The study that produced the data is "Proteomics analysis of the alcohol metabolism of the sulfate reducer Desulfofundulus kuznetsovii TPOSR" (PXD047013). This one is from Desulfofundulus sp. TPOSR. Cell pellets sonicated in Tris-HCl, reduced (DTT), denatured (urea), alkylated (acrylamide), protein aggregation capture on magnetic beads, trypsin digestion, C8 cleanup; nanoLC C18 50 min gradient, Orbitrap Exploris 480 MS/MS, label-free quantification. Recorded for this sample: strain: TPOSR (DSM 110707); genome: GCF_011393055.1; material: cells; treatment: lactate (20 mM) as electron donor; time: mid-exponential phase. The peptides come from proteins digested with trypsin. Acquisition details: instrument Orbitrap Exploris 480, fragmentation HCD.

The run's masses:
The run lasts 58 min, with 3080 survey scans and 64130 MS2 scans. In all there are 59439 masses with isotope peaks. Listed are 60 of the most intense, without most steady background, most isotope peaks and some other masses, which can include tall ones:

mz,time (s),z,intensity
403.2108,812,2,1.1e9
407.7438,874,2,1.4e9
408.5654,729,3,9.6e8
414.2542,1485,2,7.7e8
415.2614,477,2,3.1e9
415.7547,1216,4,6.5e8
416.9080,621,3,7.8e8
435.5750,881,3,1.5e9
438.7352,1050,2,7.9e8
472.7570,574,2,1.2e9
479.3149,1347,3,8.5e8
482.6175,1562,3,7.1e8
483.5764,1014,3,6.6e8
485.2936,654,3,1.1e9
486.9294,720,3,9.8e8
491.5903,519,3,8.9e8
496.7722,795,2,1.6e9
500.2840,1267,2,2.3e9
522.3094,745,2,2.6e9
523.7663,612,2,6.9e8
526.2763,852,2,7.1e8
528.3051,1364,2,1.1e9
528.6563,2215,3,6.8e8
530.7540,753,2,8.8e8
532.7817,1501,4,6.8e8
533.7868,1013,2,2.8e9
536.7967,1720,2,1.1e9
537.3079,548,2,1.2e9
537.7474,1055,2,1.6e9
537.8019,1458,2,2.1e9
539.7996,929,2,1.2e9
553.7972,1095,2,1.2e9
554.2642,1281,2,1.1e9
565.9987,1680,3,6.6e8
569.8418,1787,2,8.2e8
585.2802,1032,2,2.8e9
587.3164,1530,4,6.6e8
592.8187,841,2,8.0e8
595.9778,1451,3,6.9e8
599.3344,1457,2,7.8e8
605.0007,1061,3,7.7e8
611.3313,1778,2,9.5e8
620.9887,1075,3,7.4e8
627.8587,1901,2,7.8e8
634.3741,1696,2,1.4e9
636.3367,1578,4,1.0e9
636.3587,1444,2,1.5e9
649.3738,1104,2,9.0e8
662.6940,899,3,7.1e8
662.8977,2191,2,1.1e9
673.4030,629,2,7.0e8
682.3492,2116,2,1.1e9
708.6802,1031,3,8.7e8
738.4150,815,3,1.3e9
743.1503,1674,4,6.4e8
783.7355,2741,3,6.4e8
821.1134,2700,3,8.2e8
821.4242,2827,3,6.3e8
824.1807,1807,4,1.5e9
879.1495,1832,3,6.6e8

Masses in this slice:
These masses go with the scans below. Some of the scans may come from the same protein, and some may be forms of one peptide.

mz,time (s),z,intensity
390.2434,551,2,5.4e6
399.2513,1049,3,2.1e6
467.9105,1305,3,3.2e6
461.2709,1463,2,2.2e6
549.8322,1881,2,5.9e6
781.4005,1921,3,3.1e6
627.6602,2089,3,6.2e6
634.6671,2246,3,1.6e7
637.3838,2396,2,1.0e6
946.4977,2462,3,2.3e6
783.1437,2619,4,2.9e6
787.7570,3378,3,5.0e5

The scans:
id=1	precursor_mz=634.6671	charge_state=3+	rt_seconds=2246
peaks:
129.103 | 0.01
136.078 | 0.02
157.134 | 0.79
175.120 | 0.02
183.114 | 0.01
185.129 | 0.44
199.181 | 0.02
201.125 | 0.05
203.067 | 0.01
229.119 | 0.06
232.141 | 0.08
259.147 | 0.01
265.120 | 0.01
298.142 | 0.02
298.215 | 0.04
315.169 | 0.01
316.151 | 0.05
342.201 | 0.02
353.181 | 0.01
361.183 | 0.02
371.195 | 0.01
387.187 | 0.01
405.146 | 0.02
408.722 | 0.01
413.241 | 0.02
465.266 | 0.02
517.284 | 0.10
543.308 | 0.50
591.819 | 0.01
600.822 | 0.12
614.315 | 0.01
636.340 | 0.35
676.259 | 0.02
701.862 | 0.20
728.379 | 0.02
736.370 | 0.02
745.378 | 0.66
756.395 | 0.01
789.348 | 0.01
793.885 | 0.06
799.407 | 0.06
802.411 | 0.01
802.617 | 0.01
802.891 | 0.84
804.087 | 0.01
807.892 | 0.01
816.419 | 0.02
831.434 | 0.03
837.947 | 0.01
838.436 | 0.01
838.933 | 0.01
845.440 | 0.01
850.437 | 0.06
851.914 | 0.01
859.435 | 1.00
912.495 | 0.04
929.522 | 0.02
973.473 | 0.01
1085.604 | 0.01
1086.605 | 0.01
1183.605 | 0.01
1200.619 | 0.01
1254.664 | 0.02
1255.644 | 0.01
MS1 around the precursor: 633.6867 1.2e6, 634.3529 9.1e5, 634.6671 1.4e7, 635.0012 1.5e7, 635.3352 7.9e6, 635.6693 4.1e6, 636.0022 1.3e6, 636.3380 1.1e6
Likeliest peptide: AILDSMADGVIALDREGR (confidence 0.99)
From: histidine kinase (SAMN02745219_00661, A0A1M6CFJ7, Desulfofundulus thermosubterraneus)
Ions assigned:
175.120	y1 +R
232.141	y2 +G
361.183	y3 +E
517.284	y4 +R
259.147	y4++
408.722	y7++ +ALD
929.522	y8 +I
465.266	y8++
1085.604	y10 +GV
543.308	y10++
600.822	y11++ +D
636.340	y12++ +A
701.862	y13++ +M
745.378	y14++ +S
802.891	y15++ +D
859.435	y16++ +L
185.129	b2 +AI
298.215	b3 +L
413.241	b4 +D
973.473	b10
728.379	y6-NH3
799.407	y7-NH3
912.495	y8-NH3
1183.605	y11-NH3
591.819	y11-H2O++
736.370	y14-H2O++
793.885	y15-H2O++
850.437	y16-H2O++
157.134	a2
201.125	int LD-CO
203.067	int DS
229.119	int LD
298.142	int LDS-H2O
316.151	int LDS
342.201	int ILD
405.146	int DSMA
1086.605	y10 iso1

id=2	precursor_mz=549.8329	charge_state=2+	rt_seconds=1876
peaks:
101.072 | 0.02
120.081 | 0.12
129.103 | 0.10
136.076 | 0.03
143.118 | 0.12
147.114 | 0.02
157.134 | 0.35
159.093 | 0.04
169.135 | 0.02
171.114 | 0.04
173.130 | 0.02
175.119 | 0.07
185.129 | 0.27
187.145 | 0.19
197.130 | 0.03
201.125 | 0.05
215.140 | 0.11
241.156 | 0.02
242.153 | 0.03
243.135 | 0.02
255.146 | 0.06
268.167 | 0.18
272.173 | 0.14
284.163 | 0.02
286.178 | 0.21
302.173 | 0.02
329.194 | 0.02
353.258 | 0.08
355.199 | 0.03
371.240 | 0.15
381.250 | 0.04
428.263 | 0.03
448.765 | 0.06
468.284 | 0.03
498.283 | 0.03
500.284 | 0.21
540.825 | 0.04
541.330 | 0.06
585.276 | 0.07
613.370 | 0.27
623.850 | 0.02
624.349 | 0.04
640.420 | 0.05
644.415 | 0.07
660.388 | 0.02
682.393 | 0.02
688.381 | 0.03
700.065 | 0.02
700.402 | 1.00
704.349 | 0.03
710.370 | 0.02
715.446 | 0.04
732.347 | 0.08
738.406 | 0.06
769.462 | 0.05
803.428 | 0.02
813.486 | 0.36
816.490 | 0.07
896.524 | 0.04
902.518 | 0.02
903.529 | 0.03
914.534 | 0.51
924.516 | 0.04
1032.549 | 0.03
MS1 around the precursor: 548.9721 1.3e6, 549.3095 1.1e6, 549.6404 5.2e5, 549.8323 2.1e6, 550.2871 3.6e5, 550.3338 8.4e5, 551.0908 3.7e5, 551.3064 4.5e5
Likeliest peptide: ALTLSLEVPR (confidence 0.99)
From: histidine kinase (SAMN02745219_00661, A0A1M6CFJ7, Desulfofundulus thermosubterraneus)
Ions assigned:
175.119	y1 +R
272.173	y2 +P
371.240	y3 +V
500.284	y4 +E
613.370	y5 +L
700.402	y6 +S
813.486	y7 +L
914.534	y8 +T
185.129	b2 +AL
286.178	b3 +T
255.146	y2-NH3
682.393	y6-H2O
896.524	y8-H2O
448.765	y8-H2O++
268.167	b3-H2O
381.250	b4-H2O
468.284	b5-H2O
157.134	a2
540.825	prec-H2O++
169.135	int VP-CO
173.130	int LS-CO
187.145	int LT-CO
197.130	int VP
201.125	int LS
215.140	int LT
243.135	int LE
284.163	int TLS-H2O
302.173	int TLS

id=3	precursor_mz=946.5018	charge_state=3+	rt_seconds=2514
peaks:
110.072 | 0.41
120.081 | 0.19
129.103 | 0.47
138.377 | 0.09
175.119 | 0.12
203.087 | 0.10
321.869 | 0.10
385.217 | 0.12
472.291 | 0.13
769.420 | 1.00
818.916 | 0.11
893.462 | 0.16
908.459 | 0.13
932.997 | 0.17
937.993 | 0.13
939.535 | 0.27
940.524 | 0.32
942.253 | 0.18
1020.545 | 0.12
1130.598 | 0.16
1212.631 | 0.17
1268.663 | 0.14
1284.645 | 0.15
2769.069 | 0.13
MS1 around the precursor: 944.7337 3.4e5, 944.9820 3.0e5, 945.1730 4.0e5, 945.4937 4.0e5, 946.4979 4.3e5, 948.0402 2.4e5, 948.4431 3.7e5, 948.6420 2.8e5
Likeliest peptide: AMVLEDQLRVEVEDTGLGIPAESLPR (confidence 0.90)
From: histidine kinase (SAMN02745219_00661, A0A1M6CFJ7, Desulfofundulus thermosubterraneus)
Ions assigned:
175.119	y1 +R
472.291	y4 +SLP
769.420	y7 +PAE
385.217	y7++
939.535	y9 +GI
1268.663	y23++
203.087	b2 +AM
1284.645	b11

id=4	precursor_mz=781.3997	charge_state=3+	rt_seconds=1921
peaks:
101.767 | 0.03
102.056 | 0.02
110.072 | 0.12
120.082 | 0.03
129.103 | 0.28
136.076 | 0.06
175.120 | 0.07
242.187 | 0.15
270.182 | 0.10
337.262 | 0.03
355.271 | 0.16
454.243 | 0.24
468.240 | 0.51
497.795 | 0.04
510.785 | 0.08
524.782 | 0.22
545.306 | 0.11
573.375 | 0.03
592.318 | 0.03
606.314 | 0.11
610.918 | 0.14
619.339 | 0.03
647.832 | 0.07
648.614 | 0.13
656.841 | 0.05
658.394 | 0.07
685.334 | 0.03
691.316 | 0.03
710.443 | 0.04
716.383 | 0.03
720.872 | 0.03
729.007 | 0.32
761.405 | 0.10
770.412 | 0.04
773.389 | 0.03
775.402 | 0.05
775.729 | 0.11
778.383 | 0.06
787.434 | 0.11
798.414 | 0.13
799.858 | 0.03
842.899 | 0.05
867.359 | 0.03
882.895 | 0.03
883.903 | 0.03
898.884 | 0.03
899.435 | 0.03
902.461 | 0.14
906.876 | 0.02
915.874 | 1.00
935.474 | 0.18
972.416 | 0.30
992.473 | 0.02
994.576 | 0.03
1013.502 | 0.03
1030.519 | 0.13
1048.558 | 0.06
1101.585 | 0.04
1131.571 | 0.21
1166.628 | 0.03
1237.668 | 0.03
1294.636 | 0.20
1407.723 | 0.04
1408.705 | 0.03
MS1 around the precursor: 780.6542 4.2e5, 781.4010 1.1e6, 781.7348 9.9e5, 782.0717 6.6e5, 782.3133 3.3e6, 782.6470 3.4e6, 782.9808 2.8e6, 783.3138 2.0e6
Likeliest peptide: GNLDRELHIYTQDEIGELAR (confidence 0.99)
From: histidine kinase (SAMN02745219_00661, A0A1M6CFJ7, Desulfofundulus thermosubterraneus)
Ions assigned:
175.120	y1 +R
545.306	y5
658.394	y6 +I
787.434	y7 +E
902.461	y8 +D
1030.519	y9 +Q
1131.571	y10 +T
1294.636	y11 +Y
1407.723	y12 +I
685.334	b6
798.414	b7 +L
935.474	b8 +H
468.240	b8++
1048.558	b9 +I
524.782	b9++
606.314	b10++ +Y
656.841	b11++ +T
720.872	b12++ +Q
778.383	b13++ +D
842.899	b14++ +E
899.435	b15++ +I
992.473	b17++ +GE
770.412	y7-NH3
1013.502	y9-NH3
647.832	b11-H2O++
775.402	prec-H2O+++
775.729	prec-NH3+++
102.056	immonium E
110.072	immonium H
136.076	immonium Y

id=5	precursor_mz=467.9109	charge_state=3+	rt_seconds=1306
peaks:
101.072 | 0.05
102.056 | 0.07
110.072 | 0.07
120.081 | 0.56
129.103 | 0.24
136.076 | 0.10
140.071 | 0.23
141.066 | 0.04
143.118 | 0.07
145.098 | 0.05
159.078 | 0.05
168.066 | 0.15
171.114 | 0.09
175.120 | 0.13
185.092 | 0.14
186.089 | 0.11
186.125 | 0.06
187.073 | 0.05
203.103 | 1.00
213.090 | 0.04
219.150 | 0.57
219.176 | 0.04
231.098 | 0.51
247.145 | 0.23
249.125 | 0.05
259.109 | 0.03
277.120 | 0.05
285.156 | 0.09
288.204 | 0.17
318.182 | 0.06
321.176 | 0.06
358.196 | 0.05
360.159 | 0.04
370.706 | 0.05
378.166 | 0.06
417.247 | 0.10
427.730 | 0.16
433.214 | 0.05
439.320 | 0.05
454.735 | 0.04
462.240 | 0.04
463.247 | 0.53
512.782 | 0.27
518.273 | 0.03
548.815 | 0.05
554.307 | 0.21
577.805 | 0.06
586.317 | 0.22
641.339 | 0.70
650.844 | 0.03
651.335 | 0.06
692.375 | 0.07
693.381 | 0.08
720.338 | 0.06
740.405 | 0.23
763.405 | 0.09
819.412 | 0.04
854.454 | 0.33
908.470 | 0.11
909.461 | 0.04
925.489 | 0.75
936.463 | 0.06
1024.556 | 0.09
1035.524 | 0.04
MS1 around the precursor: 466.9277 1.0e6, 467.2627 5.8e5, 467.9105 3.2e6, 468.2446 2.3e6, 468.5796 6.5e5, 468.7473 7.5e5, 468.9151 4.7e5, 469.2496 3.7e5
Likeliest peptide: TEFVANVSHELR (confidence 0.99)
From: histidine kinase (SAMN02745219_00661, A0A1M6CFJ7, Desulfofundulus thermosubterraneus)
Ions assigned:
175.120	y1 +R
288.204	y2 +L
417.247	y3 +E
554.307	y4 +H
641.339	y5 +S
321.176	y5++
740.405	y6 +V
370.706	y6++
854.454	y7 +N
427.730	y7++
925.489	y8 +A
463.247	y8++
1024.556	y9 +V
512.782	y9++
586.317	y10++ +F
650.844	y11++ +E
231.098	b2 +TE
378.166	b3 +F
908.470	y8-NH3
454.735	y8-NH3++
577.805	y10-NH3++
213.090	b2-H2O
360.159	b3-H2O
203.103	a2
462.240	prec-NH3+++
143.118	int VA-CO
171.114	int VA
186.089	int AN
219.150	int FV-CO
247.145	int FV
249.125	int EF-CO
259.109	int EF-H2O
277.120	int EF
285.156	int VAN
318.182	int FVA
102.056	immonium E
110.072	immonium H
120.081	immonium F

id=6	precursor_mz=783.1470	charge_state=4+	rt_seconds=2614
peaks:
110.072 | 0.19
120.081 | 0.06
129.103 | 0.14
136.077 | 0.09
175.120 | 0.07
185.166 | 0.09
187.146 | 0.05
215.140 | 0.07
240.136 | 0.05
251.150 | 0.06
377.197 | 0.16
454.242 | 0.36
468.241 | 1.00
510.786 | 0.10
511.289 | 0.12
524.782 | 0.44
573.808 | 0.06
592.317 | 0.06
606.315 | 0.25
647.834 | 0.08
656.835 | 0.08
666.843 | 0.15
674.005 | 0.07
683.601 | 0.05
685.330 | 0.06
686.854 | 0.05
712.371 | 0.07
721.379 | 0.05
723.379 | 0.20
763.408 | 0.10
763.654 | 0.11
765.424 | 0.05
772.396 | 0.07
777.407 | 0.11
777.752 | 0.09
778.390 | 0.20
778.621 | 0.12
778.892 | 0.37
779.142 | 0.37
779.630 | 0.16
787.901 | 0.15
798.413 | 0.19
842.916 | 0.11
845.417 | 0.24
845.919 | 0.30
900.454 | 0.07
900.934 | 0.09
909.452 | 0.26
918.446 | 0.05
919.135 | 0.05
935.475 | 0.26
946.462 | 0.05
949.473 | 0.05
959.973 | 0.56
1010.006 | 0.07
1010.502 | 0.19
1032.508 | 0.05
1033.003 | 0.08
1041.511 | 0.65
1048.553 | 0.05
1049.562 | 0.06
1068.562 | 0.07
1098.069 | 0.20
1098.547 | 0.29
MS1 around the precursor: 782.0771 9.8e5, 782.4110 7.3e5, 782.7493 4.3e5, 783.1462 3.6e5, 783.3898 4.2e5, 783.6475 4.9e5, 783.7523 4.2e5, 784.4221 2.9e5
Against scan 4, the neutral mass is about 787.38 Da heavier. Recurring here: that scan's b8++, b9, b9++, b10++, b11++, b13++, b14++ and y1.
Likeliest peptide: GNLDRELHIYTQDEIGELARSINDMAR (confidence 0.99)
From: histidine kinase (SAMN02745219_00661, A0A1M6CFJ7, Desulfofundulus thermosubterraneus)
Ions assigned:
175.120	y1 +R
377.197	y3 +MA
573.808	y10++
666.843	y12++ +GE
723.379	y13++ +I
787.901	y14++ +E
845.417	y15++ +D
909.452	y16++ +Q
959.973	y17++ +T
1041.511	y18++ +Y
685.330	b6
798.413	b7 +L
935.475	b8 +H
468.241	b8++
1048.553	b9 +I
524.782	b9++
606.315	b10++ +Y
656.835	b11++ +T
778.390	b13++ +QD
842.916	b14++ +E
918.446	b24+++
900.454	y16-H2O++
900.934	y16-NH3++
1032.508	y18-H2O++
1033.003	y18-NH3++
647.834	b11-H2O++
778.892	prec-NH3++++
251.150	int LH
110.072	immonium H
136.077	immonium Y
779.142	prec-NH3++++ iso1
845.919	y15++ iso1
1049.562	b9 iso1

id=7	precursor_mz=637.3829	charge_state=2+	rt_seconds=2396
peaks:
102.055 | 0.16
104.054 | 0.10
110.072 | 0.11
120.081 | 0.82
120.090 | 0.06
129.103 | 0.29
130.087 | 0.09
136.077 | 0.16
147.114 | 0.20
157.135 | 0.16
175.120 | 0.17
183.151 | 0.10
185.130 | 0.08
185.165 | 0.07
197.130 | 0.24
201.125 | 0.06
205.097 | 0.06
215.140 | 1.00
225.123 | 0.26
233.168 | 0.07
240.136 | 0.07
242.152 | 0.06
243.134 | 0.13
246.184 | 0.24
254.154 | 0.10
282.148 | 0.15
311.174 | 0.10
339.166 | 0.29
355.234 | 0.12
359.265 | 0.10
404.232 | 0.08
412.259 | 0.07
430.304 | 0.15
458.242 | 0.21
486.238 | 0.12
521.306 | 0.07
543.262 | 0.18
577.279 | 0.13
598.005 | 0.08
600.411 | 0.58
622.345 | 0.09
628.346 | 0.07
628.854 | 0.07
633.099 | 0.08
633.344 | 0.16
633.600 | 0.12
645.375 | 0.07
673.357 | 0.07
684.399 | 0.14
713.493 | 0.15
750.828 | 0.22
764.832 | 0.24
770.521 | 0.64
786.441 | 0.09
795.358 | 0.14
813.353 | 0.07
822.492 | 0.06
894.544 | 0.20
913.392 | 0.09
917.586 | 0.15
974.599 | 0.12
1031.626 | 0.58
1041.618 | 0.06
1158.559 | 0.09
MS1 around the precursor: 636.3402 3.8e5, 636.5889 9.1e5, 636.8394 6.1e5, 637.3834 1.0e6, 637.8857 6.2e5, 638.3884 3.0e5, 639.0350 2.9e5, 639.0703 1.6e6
Likeliest peptide: ELGGFGIGLAIVK (confidence 0.99)
From: histidine kinase (SAMN02745219_00661, A0A1M6CFJ7, Desulfofundulus thermosubterraneus)
Ions assigned:
147.114	y1 +K
246.184	y2 +V
359.265	y3 +I
430.304	y4 +A
600.411	y6 +GL
713.493	y7 +I
770.521	y8 +G
917.586	y9 +F
974.599	y10 +G
1031.626	y11 +G
243.134	b2 +EL
129.103	y1-H2O
130.087	y1-NH3
225.123	b2-H2O
282.148	b3-H2O
339.166	b4-H2O
486.238	b5-H2O
543.262	b6-H2O
102.055	a1
215.140	a2
157.135	int LA-CO
185.130	int LA
205.097	int GF
242.152	int GLA
355.234	int IGLA
120.081	immonium F

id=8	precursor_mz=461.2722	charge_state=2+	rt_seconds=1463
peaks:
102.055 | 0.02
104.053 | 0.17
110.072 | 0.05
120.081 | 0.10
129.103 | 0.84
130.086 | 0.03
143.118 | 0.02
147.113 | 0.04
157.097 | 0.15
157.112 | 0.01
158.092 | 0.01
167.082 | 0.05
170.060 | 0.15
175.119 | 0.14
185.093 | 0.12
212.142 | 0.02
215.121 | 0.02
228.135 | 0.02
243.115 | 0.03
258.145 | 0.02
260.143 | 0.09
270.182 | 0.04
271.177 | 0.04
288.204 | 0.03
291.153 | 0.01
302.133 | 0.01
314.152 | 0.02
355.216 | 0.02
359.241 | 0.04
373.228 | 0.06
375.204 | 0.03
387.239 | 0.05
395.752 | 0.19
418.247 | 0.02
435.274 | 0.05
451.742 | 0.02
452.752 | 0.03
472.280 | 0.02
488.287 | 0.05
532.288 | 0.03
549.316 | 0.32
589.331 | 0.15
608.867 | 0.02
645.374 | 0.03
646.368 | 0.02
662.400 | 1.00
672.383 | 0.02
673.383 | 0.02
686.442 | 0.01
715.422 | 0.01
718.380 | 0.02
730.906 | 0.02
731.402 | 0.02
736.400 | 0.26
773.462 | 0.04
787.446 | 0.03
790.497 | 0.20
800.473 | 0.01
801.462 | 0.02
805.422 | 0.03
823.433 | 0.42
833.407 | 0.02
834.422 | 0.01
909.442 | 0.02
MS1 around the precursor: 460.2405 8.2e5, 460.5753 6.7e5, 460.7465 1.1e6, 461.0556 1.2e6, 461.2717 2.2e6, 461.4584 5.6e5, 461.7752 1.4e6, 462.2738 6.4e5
Likeliest peptide: MKLNFLR (confidence 0.99)
From: histidine kinase (SAMN02745219_00661, A0A1M6CFJ7, Desulfofundulus thermosubterraneus)
Ions assigned:
175.119	y1 +R
288.204	y2 +L
435.274	y3 +F
549.316	y4 +N
662.400	y5 +L
790.497	y6 +K
395.752	y6++
260.143	b2 +MK
373.228	b3 +L
158.092	y1-NH3
271.177	y2-NH3
418.247	y3-NH3
532.288	y4-NH3
645.374	y5-NH3
773.462	y6-NH3
387.239	y6-NH3++
243.115	b2-NH3
355.216	b3-H2O
228.135	int LN
375.204	int LNF
488.287	int LNFL
104.053	immonium M
120.081	immonium F

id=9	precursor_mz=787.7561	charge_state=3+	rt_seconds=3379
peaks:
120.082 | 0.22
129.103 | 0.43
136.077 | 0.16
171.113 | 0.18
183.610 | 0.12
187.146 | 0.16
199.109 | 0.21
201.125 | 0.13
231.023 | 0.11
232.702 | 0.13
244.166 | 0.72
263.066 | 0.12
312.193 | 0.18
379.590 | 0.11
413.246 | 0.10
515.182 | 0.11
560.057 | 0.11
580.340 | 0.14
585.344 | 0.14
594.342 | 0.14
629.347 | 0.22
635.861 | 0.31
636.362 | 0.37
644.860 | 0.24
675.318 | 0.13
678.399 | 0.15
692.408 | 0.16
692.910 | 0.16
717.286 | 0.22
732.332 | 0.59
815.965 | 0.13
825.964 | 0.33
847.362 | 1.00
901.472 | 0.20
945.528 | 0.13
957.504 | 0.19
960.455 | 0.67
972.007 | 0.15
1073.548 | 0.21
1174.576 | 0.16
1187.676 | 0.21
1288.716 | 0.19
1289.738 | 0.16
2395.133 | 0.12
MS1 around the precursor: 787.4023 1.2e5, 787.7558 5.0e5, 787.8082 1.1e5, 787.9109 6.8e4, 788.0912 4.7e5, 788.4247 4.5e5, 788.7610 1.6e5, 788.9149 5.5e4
Likeliest peptide: TPLTSIKGFLETLLDGAMNDPK (confidence 0.99)
From: histidine kinase (SAMN02745219_00661, A0A1M6CFJ7, Desulfofundulus thermosubterraneus)
Ions assigned:
244.166	y2 +PK
675.318	y6
732.332	y7 +G
847.362	y8 +D
960.455	y9 +L
1073.548	y10 +L
1174.576	y11 +T
199.109	b2 +TP
312.193	b3 +L
413.246	b4 +T
945.528	b9
1187.676	b11 +LE
594.342	b11++
1288.716	b12 +T
644.860	b12++
129.103	y1-H2O
635.861	b12-H2O++
692.408	b13-H2O++
171.113	a2
201.125	int SI
120.082	immonium F
636.362	b12-H2O++ iso1
692.910	b13-H2O++ iso1

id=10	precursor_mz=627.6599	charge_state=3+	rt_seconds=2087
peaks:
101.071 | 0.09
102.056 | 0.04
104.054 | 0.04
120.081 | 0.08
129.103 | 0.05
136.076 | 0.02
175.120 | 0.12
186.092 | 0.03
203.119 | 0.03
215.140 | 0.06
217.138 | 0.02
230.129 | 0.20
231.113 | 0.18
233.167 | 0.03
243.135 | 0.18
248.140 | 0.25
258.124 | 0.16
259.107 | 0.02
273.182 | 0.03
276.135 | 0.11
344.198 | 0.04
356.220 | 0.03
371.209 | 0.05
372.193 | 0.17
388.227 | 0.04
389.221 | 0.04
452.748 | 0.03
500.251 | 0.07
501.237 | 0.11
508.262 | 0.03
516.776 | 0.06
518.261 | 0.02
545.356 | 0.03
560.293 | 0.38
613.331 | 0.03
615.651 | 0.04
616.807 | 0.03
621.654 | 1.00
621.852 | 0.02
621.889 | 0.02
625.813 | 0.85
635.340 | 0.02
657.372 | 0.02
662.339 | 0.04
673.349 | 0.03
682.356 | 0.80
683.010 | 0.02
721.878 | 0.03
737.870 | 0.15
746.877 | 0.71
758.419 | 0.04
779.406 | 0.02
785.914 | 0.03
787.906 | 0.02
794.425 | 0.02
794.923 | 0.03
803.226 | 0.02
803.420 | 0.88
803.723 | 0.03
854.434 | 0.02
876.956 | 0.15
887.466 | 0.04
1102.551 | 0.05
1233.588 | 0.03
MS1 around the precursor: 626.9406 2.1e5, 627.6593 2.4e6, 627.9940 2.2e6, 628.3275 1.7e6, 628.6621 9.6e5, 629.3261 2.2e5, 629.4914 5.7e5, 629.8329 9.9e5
Likeliest peptide: QFLEIMSQETERLTR (confidence 0.99)
From: histidine kinase (SAMN02745219_00661, A0A1M6CFJ7, Desulfofundulus thermosubterraneus)
Ions assigned:
175.120	y1 +R
545.356	y4 +RLT
273.182	y4++
388.227	y6++ +TE
452.748	y7++ +E
516.776	y8++ +Q
560.293	y9++ +S
625.813	y10++ +M
682.356	y11++ +I
746.877	y12++ +E
803.420	y13++ +L
876.956	y14++ +F
276.135	b2 +QF
389.221	b3 +L
518.261	b4 +E
657.372	y5-NH3
758.419	y6-NH3
887.466	y7-NH3
508.262	y8-NH3++
1102.551	y9-NH3
1233.588	y10-NH3
616.807	y10-H2O++
673.349	y11-H2O++
737.870	y12-H2O++
258.124	b2-H2O
259.107	b2-NH3
371.209	b3-H2O
372.193	b3-NH3
500.251	b4-H2O
501.237	b4-NH3
613.331	b5-H2O
101.071	a1
248.140	a2
621.654	prec-H2O+++
215.140	int LT
243.135	int LE
356.220	int LEI
102.056	immonium E
104.054	immonium M
120.081	immonium F

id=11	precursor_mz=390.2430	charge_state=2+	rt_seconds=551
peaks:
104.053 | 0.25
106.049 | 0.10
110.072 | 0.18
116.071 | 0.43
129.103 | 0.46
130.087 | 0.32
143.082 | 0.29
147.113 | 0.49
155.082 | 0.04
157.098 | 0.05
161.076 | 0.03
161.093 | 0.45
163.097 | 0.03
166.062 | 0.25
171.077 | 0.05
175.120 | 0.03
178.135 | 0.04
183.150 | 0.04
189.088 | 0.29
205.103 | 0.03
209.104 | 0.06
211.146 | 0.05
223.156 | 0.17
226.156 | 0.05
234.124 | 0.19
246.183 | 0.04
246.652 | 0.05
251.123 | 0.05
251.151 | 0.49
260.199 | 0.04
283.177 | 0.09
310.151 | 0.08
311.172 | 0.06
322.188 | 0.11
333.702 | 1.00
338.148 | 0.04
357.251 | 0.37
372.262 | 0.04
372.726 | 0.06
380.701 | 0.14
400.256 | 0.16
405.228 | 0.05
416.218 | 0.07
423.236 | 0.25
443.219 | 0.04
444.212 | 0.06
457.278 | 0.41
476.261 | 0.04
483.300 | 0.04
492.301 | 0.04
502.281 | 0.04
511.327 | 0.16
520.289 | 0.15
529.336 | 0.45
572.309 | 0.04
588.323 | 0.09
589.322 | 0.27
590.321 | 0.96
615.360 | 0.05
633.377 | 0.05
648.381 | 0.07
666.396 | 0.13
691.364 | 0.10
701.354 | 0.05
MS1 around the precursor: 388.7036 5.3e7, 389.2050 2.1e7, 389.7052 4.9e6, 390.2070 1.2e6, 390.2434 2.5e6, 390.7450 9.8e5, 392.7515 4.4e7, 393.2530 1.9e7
Likeliest peptide: LHATPLK (confidence 0.99)
From: histidine kinase (SAMN02745219_00661, A0A1M6CFJ7, Desulfofundulus thermosubterraneus)
Ions assigned:
147.113	y1 +K
260.199	y2 +L
357.251	y3 +P
529.336	y5 +AT
666.396	y6 +H
333.702	y6++
251.151	b2 +LH
322.188	b3 +A
423.236	b4 +T
520.289	b5 +P
633.377	b6 +L
129.103	y1-H2O
130.087	y1-NH3
511.327	y5-H2O
648.381	y6-H2O
405.228	b4-H2O
502.281	b5-H2O
615.360	b6-H2O
223.156	a2
183.150	int PL-CO
209.104	int HA
211.146	int PL
310.151	int HAT
110.072	immonium H

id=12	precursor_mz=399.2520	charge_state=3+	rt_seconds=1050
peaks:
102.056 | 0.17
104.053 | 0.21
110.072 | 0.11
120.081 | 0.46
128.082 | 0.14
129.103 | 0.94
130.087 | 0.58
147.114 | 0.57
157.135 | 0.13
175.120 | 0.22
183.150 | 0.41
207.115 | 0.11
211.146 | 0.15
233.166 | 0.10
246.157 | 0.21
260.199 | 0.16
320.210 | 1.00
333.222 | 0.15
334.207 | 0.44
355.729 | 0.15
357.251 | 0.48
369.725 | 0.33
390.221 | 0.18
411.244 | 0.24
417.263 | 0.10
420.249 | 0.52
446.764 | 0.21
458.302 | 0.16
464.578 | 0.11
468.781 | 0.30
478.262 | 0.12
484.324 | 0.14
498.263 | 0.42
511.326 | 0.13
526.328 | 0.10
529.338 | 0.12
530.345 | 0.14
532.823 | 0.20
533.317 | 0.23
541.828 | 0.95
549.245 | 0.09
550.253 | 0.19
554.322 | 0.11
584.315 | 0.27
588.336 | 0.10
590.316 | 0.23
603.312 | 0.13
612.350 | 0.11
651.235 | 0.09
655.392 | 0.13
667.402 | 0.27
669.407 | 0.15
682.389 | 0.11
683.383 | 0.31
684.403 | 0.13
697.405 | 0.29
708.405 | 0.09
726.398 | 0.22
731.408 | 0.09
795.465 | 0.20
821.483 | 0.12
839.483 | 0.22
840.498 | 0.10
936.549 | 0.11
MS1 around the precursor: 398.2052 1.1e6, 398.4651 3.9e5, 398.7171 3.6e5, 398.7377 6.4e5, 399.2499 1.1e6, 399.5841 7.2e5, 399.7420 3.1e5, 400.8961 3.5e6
Relative to scan 11, this peptide measures about 416.26 Da heavier. The peaks in common include that scan's y1, y2, y3 and y5. Moved by the same mass, divided by the ion's charge: that scan's b2 to 667.402 (b5 here), b4 to 839.483 (b7 here), b5 to 936.549 (b8 here), y6++ to 541.828 (y9++ here).
Likeliest peptide: IFRLHATPLK (confidence 0.99)
From: histidine kinase (SAMN02745219_00661, A0A1M6CFJ7, Desulfofundulus thermosubterraneus)
Ions assigned:
147.114	y1 +K
260.199	y2 +L
357.251	y3 +P
458.302	y4 +T
529.338	y5 +A
541.828	y9++
417.263	b3 +IFR
530.345	b4 +L
667.402	b5 +H
334.207	b5++
369.725	b6++ +A
839.483	b7 +T
420.249	b7++
936.549	b8 +P
468.781	b8++
129.103	y1-H2O
130.087	y1-NH3
511.326	y5-H2O
532.823	y9-H2O++
533.317	y9-NH3++
821.483	b7-H2O
411.244	b7-H2O++
233.166	a2
183.150	int PL-CO
211.146	int PL
554.322	int FRLH
110.072	immonium H
120.081	immonium F

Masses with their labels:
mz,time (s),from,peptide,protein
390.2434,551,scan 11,LHATPLK,histidine kinase (A0A1M6CFJ7)
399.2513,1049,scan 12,IFRLHATPLK,histidine kinase (A0A1M6CFJ7)
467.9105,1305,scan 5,TEFVANVSHELR,histidine kinase (A0A1M6CFJ7)
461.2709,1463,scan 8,MKLNFLR,histidine kinase (A0A1M6CFJ7)
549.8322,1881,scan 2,ALTLSLEVPR,histidine kinase (A0A1M6CFJ7)
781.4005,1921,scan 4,GNLDRELHIYTQDEIGELAR,histidine kinase (A0A1M6CFJ7)
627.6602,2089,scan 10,QFLEIMSQETERLTR,histidine kinase (A0A1M6CFJ7)
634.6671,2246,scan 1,AILDSMADGVIALDREGR,histidine kinase (A0A1M6CFJ7)
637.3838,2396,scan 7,ELGGFGIGLAIVK,histidine kinase (A0A1M6CFJ7)
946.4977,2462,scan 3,AMVLEDQLRVEVEDTGLGIPAESLPR,histidine kinase (A0A1M6CFJ7)
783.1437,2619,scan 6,GNLDRELHIYTQDEIGELARSINDMAR,histidine kinase (A0A1M6CFJ7)
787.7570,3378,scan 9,TPLTSIKGFLETLLDGAMNDPK,histidine kinase (A0A1M6CFJ7)

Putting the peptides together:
- Scans 1, 2, 3, 4, 5, 6, 7, 8, 9, 10, 11 and 12: 12 peptides of histidine kinase (SAMN02745219_00661, A0A1M6CFJ7, Desulfofundulus thermosubterraneus). These scans cover residues 1-7, 77-103, 121-138, 200-209, 236-269, 273-287, 331-340, 377-402 and 417-429 of its 463 residues.